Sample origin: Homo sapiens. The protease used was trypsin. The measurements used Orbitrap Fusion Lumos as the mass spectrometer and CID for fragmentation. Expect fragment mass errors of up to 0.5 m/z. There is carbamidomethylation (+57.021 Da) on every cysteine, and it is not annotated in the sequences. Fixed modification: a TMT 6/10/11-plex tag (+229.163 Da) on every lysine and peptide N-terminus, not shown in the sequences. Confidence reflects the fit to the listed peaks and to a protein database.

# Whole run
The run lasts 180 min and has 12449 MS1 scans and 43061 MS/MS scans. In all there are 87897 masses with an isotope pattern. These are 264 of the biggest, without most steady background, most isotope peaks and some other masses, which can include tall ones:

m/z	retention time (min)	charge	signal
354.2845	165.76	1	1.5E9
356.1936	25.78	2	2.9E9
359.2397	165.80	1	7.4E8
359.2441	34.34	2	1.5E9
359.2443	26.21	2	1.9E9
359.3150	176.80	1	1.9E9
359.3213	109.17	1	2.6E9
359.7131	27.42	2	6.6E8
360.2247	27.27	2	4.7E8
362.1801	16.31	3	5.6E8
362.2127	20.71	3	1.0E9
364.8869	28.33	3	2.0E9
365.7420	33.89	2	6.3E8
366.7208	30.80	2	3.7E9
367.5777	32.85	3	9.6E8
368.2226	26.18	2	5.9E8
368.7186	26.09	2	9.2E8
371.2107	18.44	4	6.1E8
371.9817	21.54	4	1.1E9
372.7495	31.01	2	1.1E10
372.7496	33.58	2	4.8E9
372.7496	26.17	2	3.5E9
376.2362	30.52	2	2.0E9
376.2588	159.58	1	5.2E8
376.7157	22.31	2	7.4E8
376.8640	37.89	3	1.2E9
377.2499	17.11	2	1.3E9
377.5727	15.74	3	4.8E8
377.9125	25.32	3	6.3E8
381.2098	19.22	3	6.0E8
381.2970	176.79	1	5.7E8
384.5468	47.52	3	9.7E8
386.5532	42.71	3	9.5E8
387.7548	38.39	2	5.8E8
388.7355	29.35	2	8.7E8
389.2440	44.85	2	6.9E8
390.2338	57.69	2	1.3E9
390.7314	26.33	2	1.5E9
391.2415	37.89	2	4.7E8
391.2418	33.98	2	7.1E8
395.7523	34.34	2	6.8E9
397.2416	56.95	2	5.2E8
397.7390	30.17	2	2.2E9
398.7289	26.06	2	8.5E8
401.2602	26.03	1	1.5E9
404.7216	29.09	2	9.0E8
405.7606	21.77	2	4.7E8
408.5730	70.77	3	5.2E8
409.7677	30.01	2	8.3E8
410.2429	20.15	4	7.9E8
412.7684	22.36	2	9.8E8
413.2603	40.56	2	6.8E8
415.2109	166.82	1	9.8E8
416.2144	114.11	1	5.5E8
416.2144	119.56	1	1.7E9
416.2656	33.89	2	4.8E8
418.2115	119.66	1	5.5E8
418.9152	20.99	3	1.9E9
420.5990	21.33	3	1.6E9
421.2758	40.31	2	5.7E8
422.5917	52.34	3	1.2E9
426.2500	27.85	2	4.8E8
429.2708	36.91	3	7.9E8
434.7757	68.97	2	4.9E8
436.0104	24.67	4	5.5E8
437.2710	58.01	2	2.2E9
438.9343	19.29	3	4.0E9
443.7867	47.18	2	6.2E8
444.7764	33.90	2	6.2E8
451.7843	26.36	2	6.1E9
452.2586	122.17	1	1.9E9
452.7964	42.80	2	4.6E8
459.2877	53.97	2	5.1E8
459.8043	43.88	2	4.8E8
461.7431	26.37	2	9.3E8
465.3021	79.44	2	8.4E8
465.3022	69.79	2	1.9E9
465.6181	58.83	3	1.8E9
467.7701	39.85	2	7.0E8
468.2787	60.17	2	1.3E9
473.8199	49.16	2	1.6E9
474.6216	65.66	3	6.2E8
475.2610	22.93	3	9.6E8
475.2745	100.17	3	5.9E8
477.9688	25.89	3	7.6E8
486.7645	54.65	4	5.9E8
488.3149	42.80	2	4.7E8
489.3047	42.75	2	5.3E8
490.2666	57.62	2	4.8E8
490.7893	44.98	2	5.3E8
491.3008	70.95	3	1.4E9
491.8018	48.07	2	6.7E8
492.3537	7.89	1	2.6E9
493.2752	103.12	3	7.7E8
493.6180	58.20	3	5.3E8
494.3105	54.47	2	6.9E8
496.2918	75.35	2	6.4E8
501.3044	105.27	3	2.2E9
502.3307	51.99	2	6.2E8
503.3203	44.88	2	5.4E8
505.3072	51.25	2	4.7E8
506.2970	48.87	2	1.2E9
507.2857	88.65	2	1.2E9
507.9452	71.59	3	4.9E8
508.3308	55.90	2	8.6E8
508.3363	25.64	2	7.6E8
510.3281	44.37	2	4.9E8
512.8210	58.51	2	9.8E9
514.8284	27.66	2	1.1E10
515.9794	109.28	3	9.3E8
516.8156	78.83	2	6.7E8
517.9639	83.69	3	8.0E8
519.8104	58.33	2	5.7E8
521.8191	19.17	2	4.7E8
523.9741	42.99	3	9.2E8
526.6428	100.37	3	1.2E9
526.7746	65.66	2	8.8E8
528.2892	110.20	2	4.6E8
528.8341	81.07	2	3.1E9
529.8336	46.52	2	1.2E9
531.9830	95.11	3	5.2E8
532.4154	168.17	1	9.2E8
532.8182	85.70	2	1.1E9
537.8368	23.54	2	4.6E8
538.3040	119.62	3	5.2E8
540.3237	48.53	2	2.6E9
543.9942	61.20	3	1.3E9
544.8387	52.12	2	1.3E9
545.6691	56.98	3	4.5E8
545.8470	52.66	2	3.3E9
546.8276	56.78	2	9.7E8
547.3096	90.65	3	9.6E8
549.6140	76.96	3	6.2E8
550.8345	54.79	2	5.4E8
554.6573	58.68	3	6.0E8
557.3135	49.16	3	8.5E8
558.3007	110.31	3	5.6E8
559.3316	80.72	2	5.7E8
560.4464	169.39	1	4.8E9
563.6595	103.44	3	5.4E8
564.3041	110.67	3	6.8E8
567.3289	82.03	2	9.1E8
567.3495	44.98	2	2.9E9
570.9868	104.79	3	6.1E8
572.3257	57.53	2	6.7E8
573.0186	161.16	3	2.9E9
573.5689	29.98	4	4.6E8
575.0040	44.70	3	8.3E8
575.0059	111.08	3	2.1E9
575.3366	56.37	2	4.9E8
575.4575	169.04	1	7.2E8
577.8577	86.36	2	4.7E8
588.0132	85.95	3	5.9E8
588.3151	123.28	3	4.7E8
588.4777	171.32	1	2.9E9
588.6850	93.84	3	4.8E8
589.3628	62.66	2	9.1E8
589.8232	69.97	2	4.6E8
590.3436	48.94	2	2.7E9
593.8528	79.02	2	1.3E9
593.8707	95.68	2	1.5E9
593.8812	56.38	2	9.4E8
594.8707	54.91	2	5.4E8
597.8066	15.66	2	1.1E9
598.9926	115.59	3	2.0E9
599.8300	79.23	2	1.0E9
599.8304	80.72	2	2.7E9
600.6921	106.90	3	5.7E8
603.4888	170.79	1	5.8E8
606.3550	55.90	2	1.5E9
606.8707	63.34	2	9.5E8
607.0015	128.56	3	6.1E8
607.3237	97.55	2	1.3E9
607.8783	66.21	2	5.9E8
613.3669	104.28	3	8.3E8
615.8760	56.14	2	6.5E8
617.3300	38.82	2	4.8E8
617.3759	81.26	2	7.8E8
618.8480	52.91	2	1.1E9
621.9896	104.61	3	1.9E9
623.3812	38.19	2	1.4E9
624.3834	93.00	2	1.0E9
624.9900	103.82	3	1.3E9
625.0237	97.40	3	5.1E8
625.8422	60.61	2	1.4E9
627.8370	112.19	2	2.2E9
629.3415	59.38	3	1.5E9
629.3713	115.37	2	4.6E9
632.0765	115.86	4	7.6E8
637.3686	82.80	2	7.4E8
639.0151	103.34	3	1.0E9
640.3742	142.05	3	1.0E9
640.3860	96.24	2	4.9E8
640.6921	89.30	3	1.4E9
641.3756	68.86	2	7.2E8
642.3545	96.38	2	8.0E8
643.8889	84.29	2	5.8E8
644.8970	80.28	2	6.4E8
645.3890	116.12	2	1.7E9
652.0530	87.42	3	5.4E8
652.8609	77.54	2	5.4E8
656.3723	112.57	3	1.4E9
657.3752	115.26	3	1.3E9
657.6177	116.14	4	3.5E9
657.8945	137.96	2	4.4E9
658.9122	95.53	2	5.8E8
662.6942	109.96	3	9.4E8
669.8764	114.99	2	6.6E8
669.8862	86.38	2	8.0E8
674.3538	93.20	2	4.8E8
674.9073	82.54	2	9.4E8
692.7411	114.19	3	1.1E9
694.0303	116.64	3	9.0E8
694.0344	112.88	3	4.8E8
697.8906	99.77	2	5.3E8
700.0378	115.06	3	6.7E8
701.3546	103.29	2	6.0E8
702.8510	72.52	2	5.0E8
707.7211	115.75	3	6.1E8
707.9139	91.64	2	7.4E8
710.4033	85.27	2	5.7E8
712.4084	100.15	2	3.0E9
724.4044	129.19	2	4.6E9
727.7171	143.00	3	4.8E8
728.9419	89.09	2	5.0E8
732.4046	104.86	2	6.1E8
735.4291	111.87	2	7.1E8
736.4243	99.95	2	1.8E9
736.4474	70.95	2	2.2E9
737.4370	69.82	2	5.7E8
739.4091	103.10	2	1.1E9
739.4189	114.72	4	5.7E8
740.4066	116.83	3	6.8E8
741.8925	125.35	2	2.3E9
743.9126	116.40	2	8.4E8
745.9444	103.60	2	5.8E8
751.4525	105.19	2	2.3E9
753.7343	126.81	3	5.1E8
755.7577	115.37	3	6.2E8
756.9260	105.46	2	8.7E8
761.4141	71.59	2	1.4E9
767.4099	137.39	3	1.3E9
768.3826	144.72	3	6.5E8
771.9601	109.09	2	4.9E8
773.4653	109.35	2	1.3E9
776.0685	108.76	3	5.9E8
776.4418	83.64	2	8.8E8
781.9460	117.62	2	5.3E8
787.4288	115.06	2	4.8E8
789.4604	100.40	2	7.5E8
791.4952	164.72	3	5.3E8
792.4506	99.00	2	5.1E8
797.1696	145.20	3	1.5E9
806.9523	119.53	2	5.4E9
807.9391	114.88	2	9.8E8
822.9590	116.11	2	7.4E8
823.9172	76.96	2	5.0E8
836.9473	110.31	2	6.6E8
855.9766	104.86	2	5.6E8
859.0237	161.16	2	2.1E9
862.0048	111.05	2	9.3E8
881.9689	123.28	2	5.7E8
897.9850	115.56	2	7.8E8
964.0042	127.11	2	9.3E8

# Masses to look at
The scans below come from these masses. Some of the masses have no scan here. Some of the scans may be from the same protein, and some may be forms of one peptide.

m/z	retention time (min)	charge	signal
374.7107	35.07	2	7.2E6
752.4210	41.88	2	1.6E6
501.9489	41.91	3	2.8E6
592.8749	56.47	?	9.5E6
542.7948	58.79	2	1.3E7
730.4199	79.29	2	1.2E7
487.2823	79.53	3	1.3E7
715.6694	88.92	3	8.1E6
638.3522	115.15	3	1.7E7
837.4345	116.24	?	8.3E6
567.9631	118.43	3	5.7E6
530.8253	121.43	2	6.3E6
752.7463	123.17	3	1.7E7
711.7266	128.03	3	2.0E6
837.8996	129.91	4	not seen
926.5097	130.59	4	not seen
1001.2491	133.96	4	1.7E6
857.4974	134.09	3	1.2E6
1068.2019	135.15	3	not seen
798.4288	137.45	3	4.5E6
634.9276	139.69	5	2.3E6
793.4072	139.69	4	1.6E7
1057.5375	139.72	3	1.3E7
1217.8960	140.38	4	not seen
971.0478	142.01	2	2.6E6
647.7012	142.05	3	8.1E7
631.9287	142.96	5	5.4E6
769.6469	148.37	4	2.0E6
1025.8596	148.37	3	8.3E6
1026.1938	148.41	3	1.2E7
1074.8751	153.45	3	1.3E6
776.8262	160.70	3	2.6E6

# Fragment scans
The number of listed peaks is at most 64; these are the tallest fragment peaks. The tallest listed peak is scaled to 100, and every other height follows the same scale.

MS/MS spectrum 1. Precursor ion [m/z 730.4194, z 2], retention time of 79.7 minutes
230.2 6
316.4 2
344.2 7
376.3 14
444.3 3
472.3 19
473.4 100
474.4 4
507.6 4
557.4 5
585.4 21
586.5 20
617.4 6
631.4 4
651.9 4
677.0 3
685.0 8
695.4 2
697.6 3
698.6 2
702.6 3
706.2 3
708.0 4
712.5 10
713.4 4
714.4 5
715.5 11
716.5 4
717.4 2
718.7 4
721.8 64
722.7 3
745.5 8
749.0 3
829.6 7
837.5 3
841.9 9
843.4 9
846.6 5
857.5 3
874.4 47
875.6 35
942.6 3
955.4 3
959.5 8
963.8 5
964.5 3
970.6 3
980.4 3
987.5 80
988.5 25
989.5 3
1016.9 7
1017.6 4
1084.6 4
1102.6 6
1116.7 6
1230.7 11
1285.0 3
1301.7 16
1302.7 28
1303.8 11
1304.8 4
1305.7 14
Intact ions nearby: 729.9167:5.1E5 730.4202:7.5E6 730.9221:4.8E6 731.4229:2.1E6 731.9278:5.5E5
Matched peaks:
- y1, 376.3
- y2, 473.4
- y4, 715.5
- y7, 1116.7
- b1, 344.2
- b2, 472.3
- b3, 585.4
- b4, 745.5
- b5, 874.4
- b6, 987.5
- b7, 1084.6
- a1, 316.4
- a2, 444.3
- a3, 557.4
- a5, 846.6
- a6, 959.5
- prec-H2O 2+, 721.8
- y2 M+1, 474.4
- y4 M+1, 716.5
Best match: NQLCEIPK
Conf.: near certain
From: Leucine-rich repeat-containing protein 40 (LRRC40, Q9H9A6)

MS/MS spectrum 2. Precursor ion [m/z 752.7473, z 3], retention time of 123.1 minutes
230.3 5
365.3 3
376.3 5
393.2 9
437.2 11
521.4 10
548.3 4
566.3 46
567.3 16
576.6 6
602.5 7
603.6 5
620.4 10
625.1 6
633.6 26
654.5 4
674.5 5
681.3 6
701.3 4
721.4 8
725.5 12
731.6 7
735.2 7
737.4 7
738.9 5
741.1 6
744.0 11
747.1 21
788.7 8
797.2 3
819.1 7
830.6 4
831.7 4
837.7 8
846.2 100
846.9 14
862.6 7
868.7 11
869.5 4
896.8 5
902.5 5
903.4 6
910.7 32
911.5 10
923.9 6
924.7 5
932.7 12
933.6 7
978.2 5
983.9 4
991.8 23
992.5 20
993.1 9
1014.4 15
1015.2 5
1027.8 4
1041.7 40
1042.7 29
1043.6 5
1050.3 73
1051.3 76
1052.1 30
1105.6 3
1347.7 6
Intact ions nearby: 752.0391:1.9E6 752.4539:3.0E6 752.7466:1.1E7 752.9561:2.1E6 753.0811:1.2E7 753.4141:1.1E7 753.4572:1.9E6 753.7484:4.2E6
Matched peaks:
- y3, 437.2
- y4, 566.3
- y5, 681.3
- y8 2+, 633.6
- y11 2+, 819.1
- y12 2+, 868.7
- y13 2+, 932.7
- b1, 393.2
- b2, 521.4
- b3, 620.4
- b5, 862.6
- b7, 1105.6
- b10 2+, 846.2
- b11 2+, 910.7
- b12 2+, 992.5
- b13 2+, 1041.7
- y4-H2O, 548.3
- a1, 365.3
- a4, 721.4
- prec-H2O 3+, 747.1
- y4 M+1, 567.3
Best match: YQVELENLKDEYVR
Conf.: near certain
From: TATA element modulatory factor (TMF1, P82094)

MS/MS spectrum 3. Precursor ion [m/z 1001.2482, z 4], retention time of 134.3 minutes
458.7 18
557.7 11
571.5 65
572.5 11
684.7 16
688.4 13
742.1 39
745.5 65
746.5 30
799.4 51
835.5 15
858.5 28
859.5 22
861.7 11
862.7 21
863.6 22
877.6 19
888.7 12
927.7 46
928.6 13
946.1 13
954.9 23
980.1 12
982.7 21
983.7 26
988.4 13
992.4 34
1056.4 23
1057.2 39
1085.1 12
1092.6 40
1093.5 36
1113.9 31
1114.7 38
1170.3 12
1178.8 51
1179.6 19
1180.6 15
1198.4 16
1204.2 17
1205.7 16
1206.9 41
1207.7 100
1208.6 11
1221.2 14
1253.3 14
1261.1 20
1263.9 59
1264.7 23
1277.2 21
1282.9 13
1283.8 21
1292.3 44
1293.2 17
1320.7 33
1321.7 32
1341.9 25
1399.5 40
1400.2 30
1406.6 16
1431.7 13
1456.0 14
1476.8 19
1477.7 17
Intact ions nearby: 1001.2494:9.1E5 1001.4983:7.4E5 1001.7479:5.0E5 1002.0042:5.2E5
Matched peaks:
- y6, 688.4
- y7, 745.5
- y8, 858.5
- y10, 1092.6
- y11, 1205.7
- y12, 1320.7
- y14, 1476.8
- y17 2+, 888.7
- y18 2+, 946.1
- b7 2+, 571.5
- b9 2+, 684.7
- b10 2+, 742.1
- b11 2+, 799.4
- b13 2+, 927.7
- b14 2+, 992.4
- b16 2+, 1113.9
- b17 2+, 1178.8
- b18 2+, 1206.9
- b19 2+, 1263.9
- b20 2+, 1292.3
- b21 2+, 1341.9
- b22 2+, 1399.5
- b23 2+, 1456.0
- b31 3+, 1253.3
- y7 M+1, 746.5
- y12 M+1, 1321.7
- y14 M+1, 1477.7
Best match: ISEKPGAPEDNQEEEDEGLGVDLSFIGSHAFAR
Conf.: near certain
From: Ganglioside-induced differentiation-associated protein 2 (GDAP2, Q9NXN4)

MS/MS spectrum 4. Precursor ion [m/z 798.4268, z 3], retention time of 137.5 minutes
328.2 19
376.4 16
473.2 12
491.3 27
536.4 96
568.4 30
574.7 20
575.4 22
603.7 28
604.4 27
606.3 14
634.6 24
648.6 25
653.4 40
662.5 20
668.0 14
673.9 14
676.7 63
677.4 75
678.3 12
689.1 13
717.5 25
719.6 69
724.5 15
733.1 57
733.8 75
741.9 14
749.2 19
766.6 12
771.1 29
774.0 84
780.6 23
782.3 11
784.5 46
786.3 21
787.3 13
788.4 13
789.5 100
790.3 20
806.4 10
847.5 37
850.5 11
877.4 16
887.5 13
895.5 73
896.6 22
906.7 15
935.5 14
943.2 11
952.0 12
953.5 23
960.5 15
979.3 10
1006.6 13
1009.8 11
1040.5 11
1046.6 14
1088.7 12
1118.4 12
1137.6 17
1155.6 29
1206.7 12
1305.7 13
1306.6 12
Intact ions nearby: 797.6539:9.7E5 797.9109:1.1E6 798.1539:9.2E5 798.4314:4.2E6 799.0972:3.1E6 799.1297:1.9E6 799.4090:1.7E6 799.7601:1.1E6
Matched peaks:
- y1, 376.4
- y2, 491.3
- y3, 604.4
- y5, 847.5
- y7, 1088.7
- b4, 662.5
- b8 2+, 568.4
- b9, 1206.7
- b10, 1305.7
- b10 2+, 653.4
- b11 2+, 717.5
- b12 2+, 774.0
- b14 2+, 895.5
- b15 2+, 952.0
- b15-H2O 2+, 943.2
- y6 or a7, 960.5
- b10 M+1, 1306.6
Best match: EGVFPDNFAVQINELDK
Conf.: near certain
From: CD2-associated protein (CD2AP, Q9Y5K6)

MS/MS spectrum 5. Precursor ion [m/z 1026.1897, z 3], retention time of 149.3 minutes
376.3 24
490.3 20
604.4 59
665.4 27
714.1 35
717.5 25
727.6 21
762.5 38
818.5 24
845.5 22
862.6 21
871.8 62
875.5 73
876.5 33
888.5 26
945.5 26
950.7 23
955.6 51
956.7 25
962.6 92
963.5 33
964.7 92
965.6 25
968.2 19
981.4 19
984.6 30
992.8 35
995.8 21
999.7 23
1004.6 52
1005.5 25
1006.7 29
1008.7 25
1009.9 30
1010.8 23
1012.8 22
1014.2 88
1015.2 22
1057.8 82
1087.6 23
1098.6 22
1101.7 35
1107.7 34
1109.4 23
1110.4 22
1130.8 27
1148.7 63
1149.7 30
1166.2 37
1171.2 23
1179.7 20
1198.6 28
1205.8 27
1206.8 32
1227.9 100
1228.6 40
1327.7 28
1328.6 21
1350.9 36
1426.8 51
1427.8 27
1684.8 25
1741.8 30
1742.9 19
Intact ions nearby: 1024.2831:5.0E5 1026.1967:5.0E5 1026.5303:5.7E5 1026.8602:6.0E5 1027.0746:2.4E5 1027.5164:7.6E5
Matched peaks:
- y1, 376.3
- y2, 490.3
- y3, 604.4
- y4, 717.5
- y5, 818.5
- y6, 875.5
- y7, 962.6
- y8, 1148.7
- b5, 727.6
- b7, 955.6
- b14 2+, 871.8
- b16 2+, 1057.8
- b17 2+, 1101.7
- y7-NH3, 945.5
- y6 M+1, 876.5
- b7 M+1, 956.7
- y7 M+1, 963.5
- y8 M+1, 1149.7
Best match: VGDIIDIN[Deamidated]EEVEEGWWSGTLNNK
Conf.: long shot
Also possible: VGDIIDINEEVEEGWWSGTLNNK picked at isotope +1 (long shot)
From: CD2-associated protein (CD2AP, Q9Y5K6), if the peptide is right

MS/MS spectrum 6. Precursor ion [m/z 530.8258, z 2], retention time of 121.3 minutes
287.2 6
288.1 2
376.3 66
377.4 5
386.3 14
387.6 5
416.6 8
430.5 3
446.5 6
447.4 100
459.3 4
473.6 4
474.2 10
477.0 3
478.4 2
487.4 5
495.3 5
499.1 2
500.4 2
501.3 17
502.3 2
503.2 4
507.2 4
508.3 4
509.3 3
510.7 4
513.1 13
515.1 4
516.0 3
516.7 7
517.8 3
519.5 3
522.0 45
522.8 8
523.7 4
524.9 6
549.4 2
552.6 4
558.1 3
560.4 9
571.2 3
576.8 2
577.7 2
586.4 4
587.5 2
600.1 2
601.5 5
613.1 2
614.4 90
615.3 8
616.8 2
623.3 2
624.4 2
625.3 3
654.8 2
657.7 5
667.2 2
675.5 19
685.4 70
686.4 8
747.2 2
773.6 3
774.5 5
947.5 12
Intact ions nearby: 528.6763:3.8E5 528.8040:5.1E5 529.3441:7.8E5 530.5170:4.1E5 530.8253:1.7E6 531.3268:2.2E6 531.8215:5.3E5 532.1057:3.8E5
Matched peaks: nothing assigned
Best match: no peptide assigned

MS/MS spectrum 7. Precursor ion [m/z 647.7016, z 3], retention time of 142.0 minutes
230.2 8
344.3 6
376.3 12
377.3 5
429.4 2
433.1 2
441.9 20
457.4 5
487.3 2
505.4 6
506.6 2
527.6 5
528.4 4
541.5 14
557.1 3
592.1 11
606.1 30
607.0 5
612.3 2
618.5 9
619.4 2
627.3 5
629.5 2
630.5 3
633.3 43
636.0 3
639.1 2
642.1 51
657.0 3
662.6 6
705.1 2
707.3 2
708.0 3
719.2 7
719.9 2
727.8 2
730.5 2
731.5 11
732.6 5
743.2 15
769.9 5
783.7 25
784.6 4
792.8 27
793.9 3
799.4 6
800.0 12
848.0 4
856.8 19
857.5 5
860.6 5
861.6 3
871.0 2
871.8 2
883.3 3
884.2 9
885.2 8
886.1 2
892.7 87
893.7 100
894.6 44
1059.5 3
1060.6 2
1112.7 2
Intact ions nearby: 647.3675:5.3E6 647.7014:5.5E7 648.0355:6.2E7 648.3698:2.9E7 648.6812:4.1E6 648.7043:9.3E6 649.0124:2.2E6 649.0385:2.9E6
Matched peaks:
- y1, 376.3
- y2, 505.4
- y3, 618.5
- y4, 731.5
- y5, 860.6
- y7, 1112.7
- y9 2+, 657.0
- y10 2+, 707.3
- y11 2+, 743.2
- b1, 344.3
- b2, 457.4
- b4, 629.5
- b5, 730.5
- b8 2+, 541.5
- b9 2+, 606.1
- b10 2+, 662.6
- b11 2+, 719.2
- b12 2+, 783.7
- a2, 429.4
- prec-H2O 3+, 642.1
- y2 M+1, 506.6
- y3 M+1, 619.4
- y4 M+1, 732.6
- y5 M+1, 861.6
Best match: NLATTVTEEILEK plus a sodium ion in place of a proton (+21.982 Da), site not determined
Conf.: very likely
From: Heterogeneous nuclear ribonucleoprotein R (HNRNPR, O43390)

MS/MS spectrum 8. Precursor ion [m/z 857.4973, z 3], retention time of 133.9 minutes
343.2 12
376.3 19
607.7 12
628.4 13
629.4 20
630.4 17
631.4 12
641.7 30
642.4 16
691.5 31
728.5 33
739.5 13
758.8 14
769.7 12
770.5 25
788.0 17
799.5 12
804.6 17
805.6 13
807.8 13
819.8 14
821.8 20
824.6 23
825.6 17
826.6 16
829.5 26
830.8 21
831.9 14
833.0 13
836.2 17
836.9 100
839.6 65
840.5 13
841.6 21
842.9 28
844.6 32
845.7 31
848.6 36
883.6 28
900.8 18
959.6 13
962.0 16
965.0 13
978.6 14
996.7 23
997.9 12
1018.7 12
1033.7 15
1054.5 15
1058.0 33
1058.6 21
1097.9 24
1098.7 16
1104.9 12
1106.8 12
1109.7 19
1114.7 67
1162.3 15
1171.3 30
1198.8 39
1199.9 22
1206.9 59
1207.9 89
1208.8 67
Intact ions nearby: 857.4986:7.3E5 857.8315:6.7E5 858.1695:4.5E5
Matched peaks:
- y1, 376.3
- y11 2+, 788.0
- y12 2+, 844.6
- y14 2+, 965.0
- y16 2+, 1058.0
- y17 2+, 1114.7
- b1, 343.2
- b4, 642.4
- b5, 770.5
- b6, 883.6
- b7, 996.7
- b8, 1109.7
- b16 2+, 1033.7
- b7-H2O, 978.6
- b7 M+1, 997.9
Best match: LLGEQIILTEQLEAEREK
Conf.: near certain
From: Protein PET117 homolog, mitochondrial (PET117, Q6UWS5)

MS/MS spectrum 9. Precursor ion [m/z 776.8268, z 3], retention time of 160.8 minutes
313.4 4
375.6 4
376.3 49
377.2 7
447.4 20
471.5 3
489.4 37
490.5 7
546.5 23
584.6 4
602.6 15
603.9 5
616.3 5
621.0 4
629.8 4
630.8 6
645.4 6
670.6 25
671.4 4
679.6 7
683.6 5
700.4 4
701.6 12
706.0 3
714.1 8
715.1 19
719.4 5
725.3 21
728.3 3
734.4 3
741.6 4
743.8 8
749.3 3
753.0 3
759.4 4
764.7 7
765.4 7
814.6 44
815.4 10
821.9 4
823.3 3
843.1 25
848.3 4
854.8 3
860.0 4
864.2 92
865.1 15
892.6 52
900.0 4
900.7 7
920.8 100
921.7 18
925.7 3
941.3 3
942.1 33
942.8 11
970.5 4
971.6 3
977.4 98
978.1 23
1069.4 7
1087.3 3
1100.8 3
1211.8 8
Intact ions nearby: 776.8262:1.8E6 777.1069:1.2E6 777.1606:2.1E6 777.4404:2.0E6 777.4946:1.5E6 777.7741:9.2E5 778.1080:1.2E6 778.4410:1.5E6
Matched peaks:
- y1, 376.3
- y2, 489.4
- y3, 602.6
- y4, 701.6
- y7, 900.7
- b8, 1100.8
- b11 2+, 679.6
- b12 2+, 715.1
- b15 2+, 814.6
- b16 2+, 864.2
- b17 2+, 920.8
- b18 2+, 977.4
- y3-H2O, 584.6
- y4-H2O, 683.6
- b11-H2O 2+, 670.6
- y1 M+1, 377.2
- y2 M+1, 490.5
Best match: YLLPLSALGTVAGAAVLLK
Conf.: very likely
From: Retinol dehydrogenase 13 (RDH13, Q8NBN7)

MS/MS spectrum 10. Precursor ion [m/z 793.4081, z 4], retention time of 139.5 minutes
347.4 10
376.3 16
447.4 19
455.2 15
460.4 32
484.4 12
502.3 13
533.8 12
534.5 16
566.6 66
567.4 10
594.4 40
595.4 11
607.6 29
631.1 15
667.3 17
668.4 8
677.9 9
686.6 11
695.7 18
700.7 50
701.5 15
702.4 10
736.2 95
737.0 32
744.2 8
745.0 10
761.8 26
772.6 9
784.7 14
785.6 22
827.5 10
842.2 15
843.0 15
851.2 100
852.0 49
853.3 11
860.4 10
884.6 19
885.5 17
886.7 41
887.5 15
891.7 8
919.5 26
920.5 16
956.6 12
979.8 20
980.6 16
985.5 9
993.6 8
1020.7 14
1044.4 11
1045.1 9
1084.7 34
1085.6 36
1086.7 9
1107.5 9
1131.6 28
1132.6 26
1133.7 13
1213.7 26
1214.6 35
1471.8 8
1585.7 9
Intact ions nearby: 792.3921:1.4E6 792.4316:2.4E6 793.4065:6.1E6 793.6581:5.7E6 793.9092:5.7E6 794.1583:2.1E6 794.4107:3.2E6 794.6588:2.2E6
Matched peaks:
- y1, 376.3
- y2, 447.4
- y3, 594.4
- y4 2+, 347.4
- y6, 919.5
- y6 2+, 460.4
- y8, 1131.6
- y8 2+, 566.6
- y11 2+, 745.0
- y13 2+, 851.2
- y14 2+, 886.7
- y15 2+, 979.8
- y16 2+, 1044.4
- b5, 785.6
- b6, 884.6
- b7, 985.5
- b8, 1084.7
- b9, 1213.7
- b10 2+, 700.7
- b14 2+, 891.7
- b16 2+, 1020.7
- b13 2+ or y13-H2O 2+, 842.2
- y12 or b12, 1585.7
- y3 M+1, 595.4
- y6 M+1, 920.5
Best match: VWGNVVTVEWADPVEEPDPEVM[Oxidation]AK
Conf.: near certain
From: Heterogeneous nuclear ribonucleoprotein R (HNRNPR, O43390)

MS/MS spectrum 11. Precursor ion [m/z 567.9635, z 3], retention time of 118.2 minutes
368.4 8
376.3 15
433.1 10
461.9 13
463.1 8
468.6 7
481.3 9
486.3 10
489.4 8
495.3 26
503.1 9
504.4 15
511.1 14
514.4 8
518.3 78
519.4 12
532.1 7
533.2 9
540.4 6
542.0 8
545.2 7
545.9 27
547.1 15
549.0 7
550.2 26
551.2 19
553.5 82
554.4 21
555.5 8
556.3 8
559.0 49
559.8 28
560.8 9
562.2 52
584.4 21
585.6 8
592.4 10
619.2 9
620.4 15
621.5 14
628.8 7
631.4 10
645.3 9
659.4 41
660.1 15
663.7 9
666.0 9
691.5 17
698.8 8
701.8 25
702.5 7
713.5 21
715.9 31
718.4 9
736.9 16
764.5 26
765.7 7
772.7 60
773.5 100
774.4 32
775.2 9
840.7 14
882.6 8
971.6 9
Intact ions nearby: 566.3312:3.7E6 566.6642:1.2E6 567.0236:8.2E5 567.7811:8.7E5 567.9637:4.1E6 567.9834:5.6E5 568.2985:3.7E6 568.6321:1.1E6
Matched peaks:
- y5, 584.4
- y6, 713.5
- y7 2+, 433.1
- y9 2+, 542.0
- y11 2+, 666.0
- y12 2+, 701.8
- b4, 620.4
- b5, 691.5
- b10 2+, 659.4
- b11 2+, 715.9
- b12 2+, 764.5
- y3-NH3, 368.4
- b7 2+ or y4-H2O, 495.3
- y10 2+ or a4, 592.4
- prec-H2O 3+, 562.2
- y5 M+1, 585.6
Best match: AAFTAFEEAQLPR, carrying a sodium ion in place of a proton (+21.982 Da) at an undetermined site
Conf.: toss-up
From: Coiled-coil domain-containing protein 124 (CCDC124, Q96CT7), if the peptide is right

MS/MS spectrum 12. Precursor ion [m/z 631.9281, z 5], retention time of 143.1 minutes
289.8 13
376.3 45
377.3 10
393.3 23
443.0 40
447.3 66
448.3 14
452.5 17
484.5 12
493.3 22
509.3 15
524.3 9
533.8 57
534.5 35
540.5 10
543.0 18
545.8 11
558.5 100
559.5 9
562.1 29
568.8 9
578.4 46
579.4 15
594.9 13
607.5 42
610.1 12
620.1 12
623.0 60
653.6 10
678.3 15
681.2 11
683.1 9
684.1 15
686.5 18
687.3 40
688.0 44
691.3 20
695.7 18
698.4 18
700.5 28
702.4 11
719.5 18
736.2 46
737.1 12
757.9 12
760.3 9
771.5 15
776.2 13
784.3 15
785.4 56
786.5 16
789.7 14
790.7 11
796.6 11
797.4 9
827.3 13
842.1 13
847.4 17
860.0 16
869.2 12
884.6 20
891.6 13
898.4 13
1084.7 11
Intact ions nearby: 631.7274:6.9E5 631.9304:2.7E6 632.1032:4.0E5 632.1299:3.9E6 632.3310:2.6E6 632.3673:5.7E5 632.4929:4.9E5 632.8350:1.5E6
Matched peaks:
- y1, 376.3
- y2, 447.3
- y3, 578.4
- y3 2+, 289.8
- y6 2+, 452.5
- y8 2+, 558.5
- y9 2+, 623.0
- y10 2+, 687.3
- b4, 686.5
- b6, 884.6
- b6 2+, 443.0
- b8, 1084.7
- b9 2+, 607.5
- b13 2+, 842.1
- b14 2+, 891.6
- b5 or y12 2+, 785.4
- y1 M+1, 377.3
- y2 M+1, 448.3
- y3 M+1, 579.4
Best match: VWGNVVTVEWADPVEEPDPEVMAK picked at isotope +1
Conf.: near certain
From: Heterogeneous nuclear ribonucleoprotein R (HNRNPR, O43390)

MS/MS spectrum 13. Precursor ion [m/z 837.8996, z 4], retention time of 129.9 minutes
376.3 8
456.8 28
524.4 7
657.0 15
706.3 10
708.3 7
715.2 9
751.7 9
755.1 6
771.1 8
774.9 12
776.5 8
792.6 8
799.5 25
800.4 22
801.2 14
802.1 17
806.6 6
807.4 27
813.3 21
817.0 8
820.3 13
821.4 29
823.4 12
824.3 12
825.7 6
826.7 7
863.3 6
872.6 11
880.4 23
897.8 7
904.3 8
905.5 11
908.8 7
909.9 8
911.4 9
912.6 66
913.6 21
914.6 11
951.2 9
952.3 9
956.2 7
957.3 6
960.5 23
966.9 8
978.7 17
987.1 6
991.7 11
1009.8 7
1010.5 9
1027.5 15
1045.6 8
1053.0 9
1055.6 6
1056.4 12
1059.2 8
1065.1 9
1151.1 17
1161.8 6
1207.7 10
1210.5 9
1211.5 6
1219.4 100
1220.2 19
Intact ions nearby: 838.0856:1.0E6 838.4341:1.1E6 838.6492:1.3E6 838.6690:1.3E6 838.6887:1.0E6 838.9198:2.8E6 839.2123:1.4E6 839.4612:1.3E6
Matched peaks:
- y6, 708.3
- y7, 823.4
- y8, 880.4
- y9, 1027.5
- y17 2+, 960.5
- y19 2+, 1045.6
- y22 2+, 1219.4
- b6, 799.5
- b7, 912.6
- b15 2+, 872.6
- b7 M+1, 913.6
Best match: ALADAQIPYSAVDQACVGYVFGDSTCGQR
Conf.: very likely
From: Sterol carrier protein 2 (SCP2, P22307)

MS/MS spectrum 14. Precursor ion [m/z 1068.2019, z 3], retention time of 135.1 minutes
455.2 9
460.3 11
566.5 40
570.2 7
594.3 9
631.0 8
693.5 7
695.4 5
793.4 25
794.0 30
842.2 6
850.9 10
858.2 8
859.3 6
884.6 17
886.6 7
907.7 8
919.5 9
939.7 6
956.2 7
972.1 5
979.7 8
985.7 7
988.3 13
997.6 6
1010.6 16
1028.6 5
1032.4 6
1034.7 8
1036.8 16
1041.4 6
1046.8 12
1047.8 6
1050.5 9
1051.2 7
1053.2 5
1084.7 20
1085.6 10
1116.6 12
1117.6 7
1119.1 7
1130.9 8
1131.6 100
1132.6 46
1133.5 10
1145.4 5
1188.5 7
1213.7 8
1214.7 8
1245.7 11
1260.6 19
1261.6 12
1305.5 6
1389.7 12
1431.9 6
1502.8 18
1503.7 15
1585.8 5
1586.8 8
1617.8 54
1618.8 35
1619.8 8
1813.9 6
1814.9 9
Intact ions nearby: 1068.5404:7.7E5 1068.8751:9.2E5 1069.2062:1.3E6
Relative to scan 10, the neutral mass is about 31.98 Da heavier. The peaks in common include that scan's b9, y3, y6, y6 2+, y8, y8 2+, y13 2+ and y14 2+. Shifted by that mass, divided by the ion's charge: that scan's b14 2+ to 907.7, b16 2+ to 1036.8.
Matched peaks:
- y3, 594.3
- y4, 693.5
- y6, 919.5
- y6 2+, 460.3
- y7, 1034.7
- y8, 1131.6
- y8 2+, 566.5
- y9, 1260.6
- y9 2+, 631.0
- y10, 1389.7
- y10 2+, 695.4
- y12, 1585.8
- y12 2+, 793.4
- y13 2+, 850.9
- y14 2+, 886.6
- b6, 884.6
- b7, 985.7
- b8, 1084.7
- b9, 1213.7
- b10, 1431.9
- b11, 1502.8
- b12, 1617.8
- b13 2+, 858.2
- b14, 1813.9
- b14 2+, 907.7
- b15 2+, 972.1
- b16 2+, 1036.8
- b8 M+1, 1085.6
- y8 M+1, 1132.6
- b9 M+1, 1214.7
- y9 M+1, 1261.6
- b11 M+1, 1503.7
- b12 M+1, 1618.8
Best match: VWGNVVTVEW[Dioxidation]ADPVEEPDPEVM[Oxidation]AK
Conf.: likely
From: Heterogeneous nuclear ribonucleoprotein R (HNRNPR, O43390), if the peptide is right

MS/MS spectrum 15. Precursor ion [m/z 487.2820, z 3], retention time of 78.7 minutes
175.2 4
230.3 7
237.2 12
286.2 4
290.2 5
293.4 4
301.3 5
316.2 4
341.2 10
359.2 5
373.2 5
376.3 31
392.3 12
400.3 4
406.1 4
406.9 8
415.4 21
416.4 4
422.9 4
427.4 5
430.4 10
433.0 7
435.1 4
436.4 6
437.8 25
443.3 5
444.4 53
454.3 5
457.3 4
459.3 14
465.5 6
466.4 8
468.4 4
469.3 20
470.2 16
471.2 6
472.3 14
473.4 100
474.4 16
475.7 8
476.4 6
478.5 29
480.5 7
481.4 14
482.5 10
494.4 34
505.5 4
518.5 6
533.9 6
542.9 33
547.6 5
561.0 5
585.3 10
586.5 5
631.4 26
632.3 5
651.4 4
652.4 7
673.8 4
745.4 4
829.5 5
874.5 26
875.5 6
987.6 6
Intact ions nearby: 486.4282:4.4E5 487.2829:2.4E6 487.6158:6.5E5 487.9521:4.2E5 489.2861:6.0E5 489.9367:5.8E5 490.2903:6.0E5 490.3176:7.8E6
The same neutral mass as scan 1, at another charge. The peaks in common include scan 1's b2, b3, b4, b5, b6, y1 and y2.
Matched peaks:
- y1, 376.3
- y2, 473.4
- y2 2+, 237.2
- b2, 472.3
- b3, 585.3
- b4, 745.4
- b4 2+, 373.2
- b5, 874.5
- b5 2+, 437.8
- b6, 987.6
- b6 2+, 494.4
- b7 2+, 542.9
- b2-H2O, 454.3
- a1, 316.2
- a2, 444.4
- prec-H2O 3+, 481.4
- y2 M+1, 474.4
Best match: NQLCEIPK
Conf.: near certain
From: Leucine-rich repeat-containing protein 40 (LRRC40, Q9H9A6)

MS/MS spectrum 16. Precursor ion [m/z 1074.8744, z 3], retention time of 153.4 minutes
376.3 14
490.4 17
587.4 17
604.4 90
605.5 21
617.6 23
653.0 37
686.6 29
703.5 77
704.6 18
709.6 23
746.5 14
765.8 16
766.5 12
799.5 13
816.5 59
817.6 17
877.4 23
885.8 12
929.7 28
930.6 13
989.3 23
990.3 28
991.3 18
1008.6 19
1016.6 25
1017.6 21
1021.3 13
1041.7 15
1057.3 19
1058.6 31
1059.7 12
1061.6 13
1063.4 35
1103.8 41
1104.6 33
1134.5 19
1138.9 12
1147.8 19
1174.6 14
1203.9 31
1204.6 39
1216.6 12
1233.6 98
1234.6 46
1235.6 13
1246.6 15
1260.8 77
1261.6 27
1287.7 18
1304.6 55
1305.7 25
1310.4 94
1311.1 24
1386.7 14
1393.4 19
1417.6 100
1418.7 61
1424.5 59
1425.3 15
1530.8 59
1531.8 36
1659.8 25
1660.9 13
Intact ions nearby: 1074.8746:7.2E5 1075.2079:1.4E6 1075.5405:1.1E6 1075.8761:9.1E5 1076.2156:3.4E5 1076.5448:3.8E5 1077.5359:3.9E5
Matched peaks:
- y1, 376.3
- y2, 490.4
- y3, 604.4
- y4, 703.5
- y5, 816.5
- y6, 929.7
- y7, 1058.6
- y9, 1246.6
- b4, 746.5
- b6, 1021.3
- b7, 1134.5
- b8, 1233.6
- b9, 1304.6
- b9 2+, 653.0
- b10, 1417.6
- b10 2+, 709.6
- b11, 1530.8
- b12, 1659.8
- b15 2+, 989.3
- b18 2+, 1147.8
- b19 2+, 1203.9
- b20 2+, 1260.8
- b21 2+, 1310.4
- b23 2+, 1424.5
- y3-NH3, 587.4
- y5-NH3, 799.5
- b8-NH3, 1216.6
- b16-H2O 2+, 1008.6
- y21-H2O 2+ or b9-NH3, 1287.7
- y3 M+1, 605.5
- y4 M+1, 704.6
- y5 M+1, 817.6
- y6 M+1, 930.6
- y7 M+1, 1059.7
- b8 M+1, 1234.6
- b9 M+1, 1305.7
- b10 M+1, 1418.7
- b11 M+1, 1531.8
- b12 M+1, 1660.9
Best match: ICQDCDLVALLEDDSGMELLVNNK
Conf.: near certain
From: E3 ubiquitin-protein ligase UBR4 (UBR4, Q5T4S7)

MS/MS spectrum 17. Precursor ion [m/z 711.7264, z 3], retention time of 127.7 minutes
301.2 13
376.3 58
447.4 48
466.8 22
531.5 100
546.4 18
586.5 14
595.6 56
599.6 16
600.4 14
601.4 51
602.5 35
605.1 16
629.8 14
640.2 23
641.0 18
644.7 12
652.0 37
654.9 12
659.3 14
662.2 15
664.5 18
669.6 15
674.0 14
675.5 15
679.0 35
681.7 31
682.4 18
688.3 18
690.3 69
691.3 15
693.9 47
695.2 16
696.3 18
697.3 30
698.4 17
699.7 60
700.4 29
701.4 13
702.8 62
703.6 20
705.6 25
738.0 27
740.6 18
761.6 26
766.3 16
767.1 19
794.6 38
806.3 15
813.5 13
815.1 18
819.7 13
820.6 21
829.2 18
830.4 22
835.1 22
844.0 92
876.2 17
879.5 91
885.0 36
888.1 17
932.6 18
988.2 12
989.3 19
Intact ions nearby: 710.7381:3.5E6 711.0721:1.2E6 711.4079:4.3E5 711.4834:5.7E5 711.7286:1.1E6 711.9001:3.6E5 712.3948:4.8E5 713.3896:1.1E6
Matched peaks:
- y1, 376.3
- y2, 447.4
- y3, 546.4
- y4, 659.3
- b10 2+, 664.5
- b11 2+, 738.0
- b12 2+, 794.6
- b13 2+, 844.0
- b14 2+, 879.5
- b4-NH3, 682.4
Best match: LQLDSPEDAEFIVAK
Conf.: likely
From: 26S proteasome non-ATPase regulatory subunit 3 (PSMD3, O43242), if the peptide is right

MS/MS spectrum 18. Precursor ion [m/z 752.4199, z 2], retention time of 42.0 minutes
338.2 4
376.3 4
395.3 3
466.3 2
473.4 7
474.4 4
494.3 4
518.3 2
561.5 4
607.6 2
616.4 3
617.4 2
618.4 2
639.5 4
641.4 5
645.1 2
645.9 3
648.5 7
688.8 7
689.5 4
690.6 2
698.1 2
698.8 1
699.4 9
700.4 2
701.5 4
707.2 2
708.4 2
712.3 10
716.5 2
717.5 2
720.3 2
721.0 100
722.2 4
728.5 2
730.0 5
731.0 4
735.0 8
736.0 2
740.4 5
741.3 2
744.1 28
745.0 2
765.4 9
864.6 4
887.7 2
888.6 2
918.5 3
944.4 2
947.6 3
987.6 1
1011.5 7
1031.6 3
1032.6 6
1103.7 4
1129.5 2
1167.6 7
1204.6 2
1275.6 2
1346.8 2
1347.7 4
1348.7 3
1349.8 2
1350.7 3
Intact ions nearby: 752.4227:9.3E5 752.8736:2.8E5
Matched peaks:
- y1, 376.3
- y2, 473.4
- y6, 887.7
- b8, 1031.6
- y8-NH3, 1129.5
Best match: AGCVATQNPK
Conf.: very likely
From: C-myc promoter-binding protein (DENND4A, Q7Z401)

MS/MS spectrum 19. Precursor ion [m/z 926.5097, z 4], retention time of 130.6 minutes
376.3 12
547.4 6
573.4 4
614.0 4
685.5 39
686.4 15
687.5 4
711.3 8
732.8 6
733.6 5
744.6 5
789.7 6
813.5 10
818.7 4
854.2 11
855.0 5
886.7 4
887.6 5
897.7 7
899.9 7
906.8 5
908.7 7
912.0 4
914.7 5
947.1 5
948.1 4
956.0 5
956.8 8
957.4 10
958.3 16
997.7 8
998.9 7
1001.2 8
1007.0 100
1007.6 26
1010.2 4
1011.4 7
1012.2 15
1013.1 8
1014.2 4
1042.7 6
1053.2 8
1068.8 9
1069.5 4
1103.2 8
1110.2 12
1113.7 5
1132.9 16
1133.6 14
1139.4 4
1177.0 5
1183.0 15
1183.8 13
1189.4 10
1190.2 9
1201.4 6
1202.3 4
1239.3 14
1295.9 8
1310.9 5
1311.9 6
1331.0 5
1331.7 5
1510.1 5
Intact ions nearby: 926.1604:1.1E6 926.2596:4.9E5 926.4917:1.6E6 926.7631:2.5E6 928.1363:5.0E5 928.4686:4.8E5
Matched peaks:
- y1, 376.3
- y4, 685.5
- y5, 1042.7
- y6, 1113.7
- y7 2+, 614.0
- b3, 547.4
- b11 2+, 854.2
- b13 2+, 947.1
- b16 2+, 1132.9
- b17 2+, 1189.4
- b20 2+, 1331.0
- b21 3+, 1007.0
- y4 M+1, 686.4
Best match: AMDEMNGKEIEGEEIEIVLAKPPDK picked at isotope +1
Conf.: likely
Also possible: AMDEMN[Deamidated]GKEIEGEEIEIVLAKPPDK (long shot)
The extra dalton could be deamidation or an isotope peak.
From: Heterogeneous nuclear ribonucleoprotein R (HNRNPR, O43390)

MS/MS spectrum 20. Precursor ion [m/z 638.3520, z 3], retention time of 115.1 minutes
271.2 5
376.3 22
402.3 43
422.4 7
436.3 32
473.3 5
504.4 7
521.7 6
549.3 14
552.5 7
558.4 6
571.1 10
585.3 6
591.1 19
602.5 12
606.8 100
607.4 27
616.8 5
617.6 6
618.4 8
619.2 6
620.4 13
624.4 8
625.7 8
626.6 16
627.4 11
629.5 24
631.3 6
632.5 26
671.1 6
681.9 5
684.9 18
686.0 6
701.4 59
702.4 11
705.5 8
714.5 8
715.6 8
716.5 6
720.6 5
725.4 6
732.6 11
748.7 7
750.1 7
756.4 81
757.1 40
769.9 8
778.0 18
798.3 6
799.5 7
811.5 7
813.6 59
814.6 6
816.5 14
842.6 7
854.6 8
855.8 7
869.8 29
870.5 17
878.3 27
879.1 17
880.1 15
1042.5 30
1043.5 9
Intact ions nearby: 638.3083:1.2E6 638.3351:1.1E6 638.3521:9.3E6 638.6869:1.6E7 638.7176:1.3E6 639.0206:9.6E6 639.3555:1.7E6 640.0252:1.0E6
Matched peaks:
- y6, 701.4
- y7, 816.5
- y8 2+, 473.3
- y9, 1042.5
- y9 2+, 521.7
- y13 2+, 756.4
- b2, 402.3
- b4, 602.5
- b5, 715.6
- b6 2+, 436.3
- b8 2+, 549.3
- b9 2+, 606.8
- b11 2+, 684.9
- b12 2+, 778.0
- b13 2+, 813.6
- y2-NH3, 271.2
- y7-NH3, 799.5
- b6-NH3, 854.6
- prec-H2O 3+, 632.5
- y6 M+1, 702.4
- y9 M+1, 1043.5
Best match: GDLSLRPEDGVWALR
Conf.: near certain
From: Tripartite motif-containing protein 26 (TRIM26, Q12899)

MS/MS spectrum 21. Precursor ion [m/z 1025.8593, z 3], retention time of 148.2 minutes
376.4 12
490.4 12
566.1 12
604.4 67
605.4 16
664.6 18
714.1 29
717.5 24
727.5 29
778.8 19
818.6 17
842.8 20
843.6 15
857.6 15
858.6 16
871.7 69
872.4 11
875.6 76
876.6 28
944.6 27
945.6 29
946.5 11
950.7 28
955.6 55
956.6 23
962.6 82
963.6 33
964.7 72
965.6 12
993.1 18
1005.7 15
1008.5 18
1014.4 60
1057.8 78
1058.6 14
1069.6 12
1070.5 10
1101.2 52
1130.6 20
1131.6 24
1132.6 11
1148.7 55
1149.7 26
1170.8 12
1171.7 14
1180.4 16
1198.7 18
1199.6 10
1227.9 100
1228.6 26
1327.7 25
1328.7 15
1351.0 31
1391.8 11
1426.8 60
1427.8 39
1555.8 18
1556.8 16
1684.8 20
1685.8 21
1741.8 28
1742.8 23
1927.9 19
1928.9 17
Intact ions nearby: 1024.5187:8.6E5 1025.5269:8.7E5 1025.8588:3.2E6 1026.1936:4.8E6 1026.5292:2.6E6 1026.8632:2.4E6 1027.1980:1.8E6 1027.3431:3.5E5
Matched peaks:
- y1, 376.4
- y2, 490.4
- y3, 604.4
- y4, 717.5
- y5, 818.6
- y6, 875.6
- y7, 962.6
- y8, 1148.7
- y10, 1391.8
- b5, 727.5
- b7, 955.6
- b8, 1069.6
- b9, 1198.7
- b10, 1327.7
- b10 2+, 664.6
- b11, 1426.8
- b11 2+, 714.1
- b12, 1555.8
- b12 2+, 778.8
- b13, 1684.8
- b14, 1741.8
- b14 2+, 871.7
- b15, 1927.9
- b15 2+, 964.7
- b16 2+, 1057.8
- b17 2+, 1101.2
- b19 2+, 1180.4
- b22 2+, 1351.0
- y6-H2O, 857.6
- y6-NH3, 858.6
- y7-H2O, 944.6
- y7-NH3, 945.6
- y8-H2O, 1130.6
- y8-NH3, 1131.6
- b20-H2O 2+, 1227.9
- y3 M+1, 605.4
- y6 M+1, 876.6
- y7-NH3 M+1, 946.5
- b7 M+1, 956.6
- y7 M+1, 963.6
- y8-NH3 M+1, 1132.6
- y8 M+1, 1149.7
- b9 M+1, 1199.6
- b10 M+1, 1328.7
- b11 M+1, 1427.8
- b12 M+1, 1556.8
- b13 M+1, 1685.8
- b14 M+1, 1742.8
- b15 M+1, 1928.9
Best match: VGDIIDINEEVEEGWWSGTLNNK
Conf.: near certain
From: CD2-associated protein (CD2AP, Q9Y5K6)

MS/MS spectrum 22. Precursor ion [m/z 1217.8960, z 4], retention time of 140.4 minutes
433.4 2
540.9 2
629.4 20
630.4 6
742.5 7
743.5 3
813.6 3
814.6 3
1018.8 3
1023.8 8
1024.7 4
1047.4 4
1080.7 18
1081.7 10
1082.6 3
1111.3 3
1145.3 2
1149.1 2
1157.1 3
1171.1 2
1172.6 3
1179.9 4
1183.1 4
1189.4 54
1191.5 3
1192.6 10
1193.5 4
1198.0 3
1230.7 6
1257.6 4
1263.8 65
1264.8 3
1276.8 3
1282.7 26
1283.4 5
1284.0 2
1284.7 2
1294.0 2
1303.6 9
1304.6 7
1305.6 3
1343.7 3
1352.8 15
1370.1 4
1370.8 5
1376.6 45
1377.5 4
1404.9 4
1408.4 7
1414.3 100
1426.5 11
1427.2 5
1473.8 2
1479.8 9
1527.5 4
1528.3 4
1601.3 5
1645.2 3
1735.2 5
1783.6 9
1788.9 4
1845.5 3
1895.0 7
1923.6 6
Matched peaks:
- y2, 433.4
- y4, 629.4
- y5, 742.5
- y6, 813.6
- y8, 1023.8
- y9, 1080.7
- y9 2+, 540.9
- y10, 1179.9
- y13, 1479.8
- b21 2+, 1426.5
- b24 2+, 1601.3
- b28 3+, 1192.6
- b29 2+, 1845.5
- b30 2+, 1895.0
- b30 3+, 1263.8
- b31 2+, 1923.6
- b31 3+, 1282.7
- b33 3+, 1352.8
- b34 3+, 1376.6
- b35 3+, 1414.3
- y11-NH3, 1276.8
- y12-H2O, 1404.9
- y4 M+1, 630.4
- y5 M+1, 743.5
- y8 M+1, 1024.7
- y9 M+1, 1081.7
Best match: VPLEKEETSHIEELQ[Deamidated]SEETAISDFSTGENVGPLALPVGK
Conf.: long shot
Also possible: VPLEKEETSHIEELQSEETAISDFSTGENVGPLALPVGK picked at isotope +1 (long shot); VPLEKEETSHIEELQSEETAISDFSTGEN[Deamidated]VGPLALPVGK (long shot)
From: Protein zwilch homolog (ZWILCH, Q9H900), if the peptide is right

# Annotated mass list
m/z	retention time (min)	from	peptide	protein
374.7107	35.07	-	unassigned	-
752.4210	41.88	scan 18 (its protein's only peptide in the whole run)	AGCVATQNPK	DENND4A (rests on one peptide)
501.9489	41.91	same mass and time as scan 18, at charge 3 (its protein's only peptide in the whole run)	AGCVATQNPK	DENND4A (rests on one peptide)
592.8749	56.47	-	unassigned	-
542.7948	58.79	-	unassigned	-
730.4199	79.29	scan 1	NQLCEIPK	LRRC40
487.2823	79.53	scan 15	NQLCEIPK	LRRC40
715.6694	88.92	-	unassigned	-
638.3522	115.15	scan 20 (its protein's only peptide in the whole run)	GDLSLRPEDGVWALR	TRIM26 (rests on one peptide)
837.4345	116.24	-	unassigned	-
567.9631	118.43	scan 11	AAFTAFEEAQLPR, carrying a sodium ion in place of a proton (+21.982 Da) at an undetermined site (only a guess)	CCDC124, if the peptide is right
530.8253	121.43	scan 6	unassigned	-
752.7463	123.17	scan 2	YQVELENLKDEYVR	TMF1
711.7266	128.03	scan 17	LQLDSPEDAEFIVAK (uncertain)	PSMD3, if the peptide is right
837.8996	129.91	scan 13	ALADAQIPYSAVDQACVGYVFGDSTCGQR	SCP2
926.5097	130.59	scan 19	AMDEMNGKEIEGEEIEIVLAKPPDK picked at isotope +1 (uncertain)	HNRNPR
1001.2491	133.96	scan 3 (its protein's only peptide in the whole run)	ISEKPGAPEDNQEEEDEGLGVDLSFIGSHAFAR	GDAP2 (rests on one peptide)
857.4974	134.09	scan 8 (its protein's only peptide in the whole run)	LLGEQIILTEQLEAEREK	PET117 (rests on one peptide)
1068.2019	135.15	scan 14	VWGNVVTVEW[Dioxidation]ADPVEEPDPEVM[Oxidation]AK (uncertain)	HNRNPR, if the peptide is right
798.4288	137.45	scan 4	EGVFPDNFAVQINELDK	CD2AP
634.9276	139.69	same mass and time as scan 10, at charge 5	VWGNVVTVEWADPVEEPDPEVM[Oxidation]AK	HNRNPR
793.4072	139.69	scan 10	VWGNVVTVEWADPVEEPDPEVM[Oxidation]AK	HNRNPR
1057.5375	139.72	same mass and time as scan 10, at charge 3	VWGNVVTVEWADPVEEPDPEVM[Oxidation]AK	HNRNPR
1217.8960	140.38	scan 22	VPLEKEETSHIEELQ[Deamidated]SEETAISDFSTGENVGPLALPVGK (only a guess)	ZWILCH, if the peptide is right
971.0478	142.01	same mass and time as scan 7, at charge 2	NLATTVTEEILEK with a sodium ion in place of a proton (+21.982 Da); the site is not settled	HNRNPR
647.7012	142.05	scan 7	NLATTVTEEILEK plus a sodium ion in place of a proton (+21.982 Da), site not determined	HNRNPR
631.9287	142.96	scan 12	VWGNVVTVEWADPVEEPDPEVMAK picked at isotope +1	HNRNPR
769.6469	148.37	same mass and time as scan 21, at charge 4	VGDIIDINEEVEEGWWSGTLNNK	CD2AP
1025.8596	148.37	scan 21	VGDIIDINEEVEEGWWSGTLNNK	CD2AP
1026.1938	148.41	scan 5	VGDIIDIN[Deamidated]EEVEEGWWSGTLNNK (only a guess)	CD2AP, if the peptide is right
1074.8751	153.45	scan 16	ICQDCDLVALLEDDSGMELLVNNK	UBR4
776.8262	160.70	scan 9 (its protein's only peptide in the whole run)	YLLPLSALGTVAGAAVLLK	RDH13 (rests on one peptide)

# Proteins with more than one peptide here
- Scans 4 and 21: 2 peptides of CD2-associated protein (CD2AP, Q9Y5K6). These scans cover residues 131-153 and 317-333 of its 639 residues. Scan 5 may belong here too.
- Scans 7, 10, 12 and 19: 3 peptides of Heterogeneous nuclear ribonucleoprotein R (HNRNPR, O43390). These scans cover residues 316-339, 347-359 and 390-414 of its 633 residues. Scan 14 may belong here too.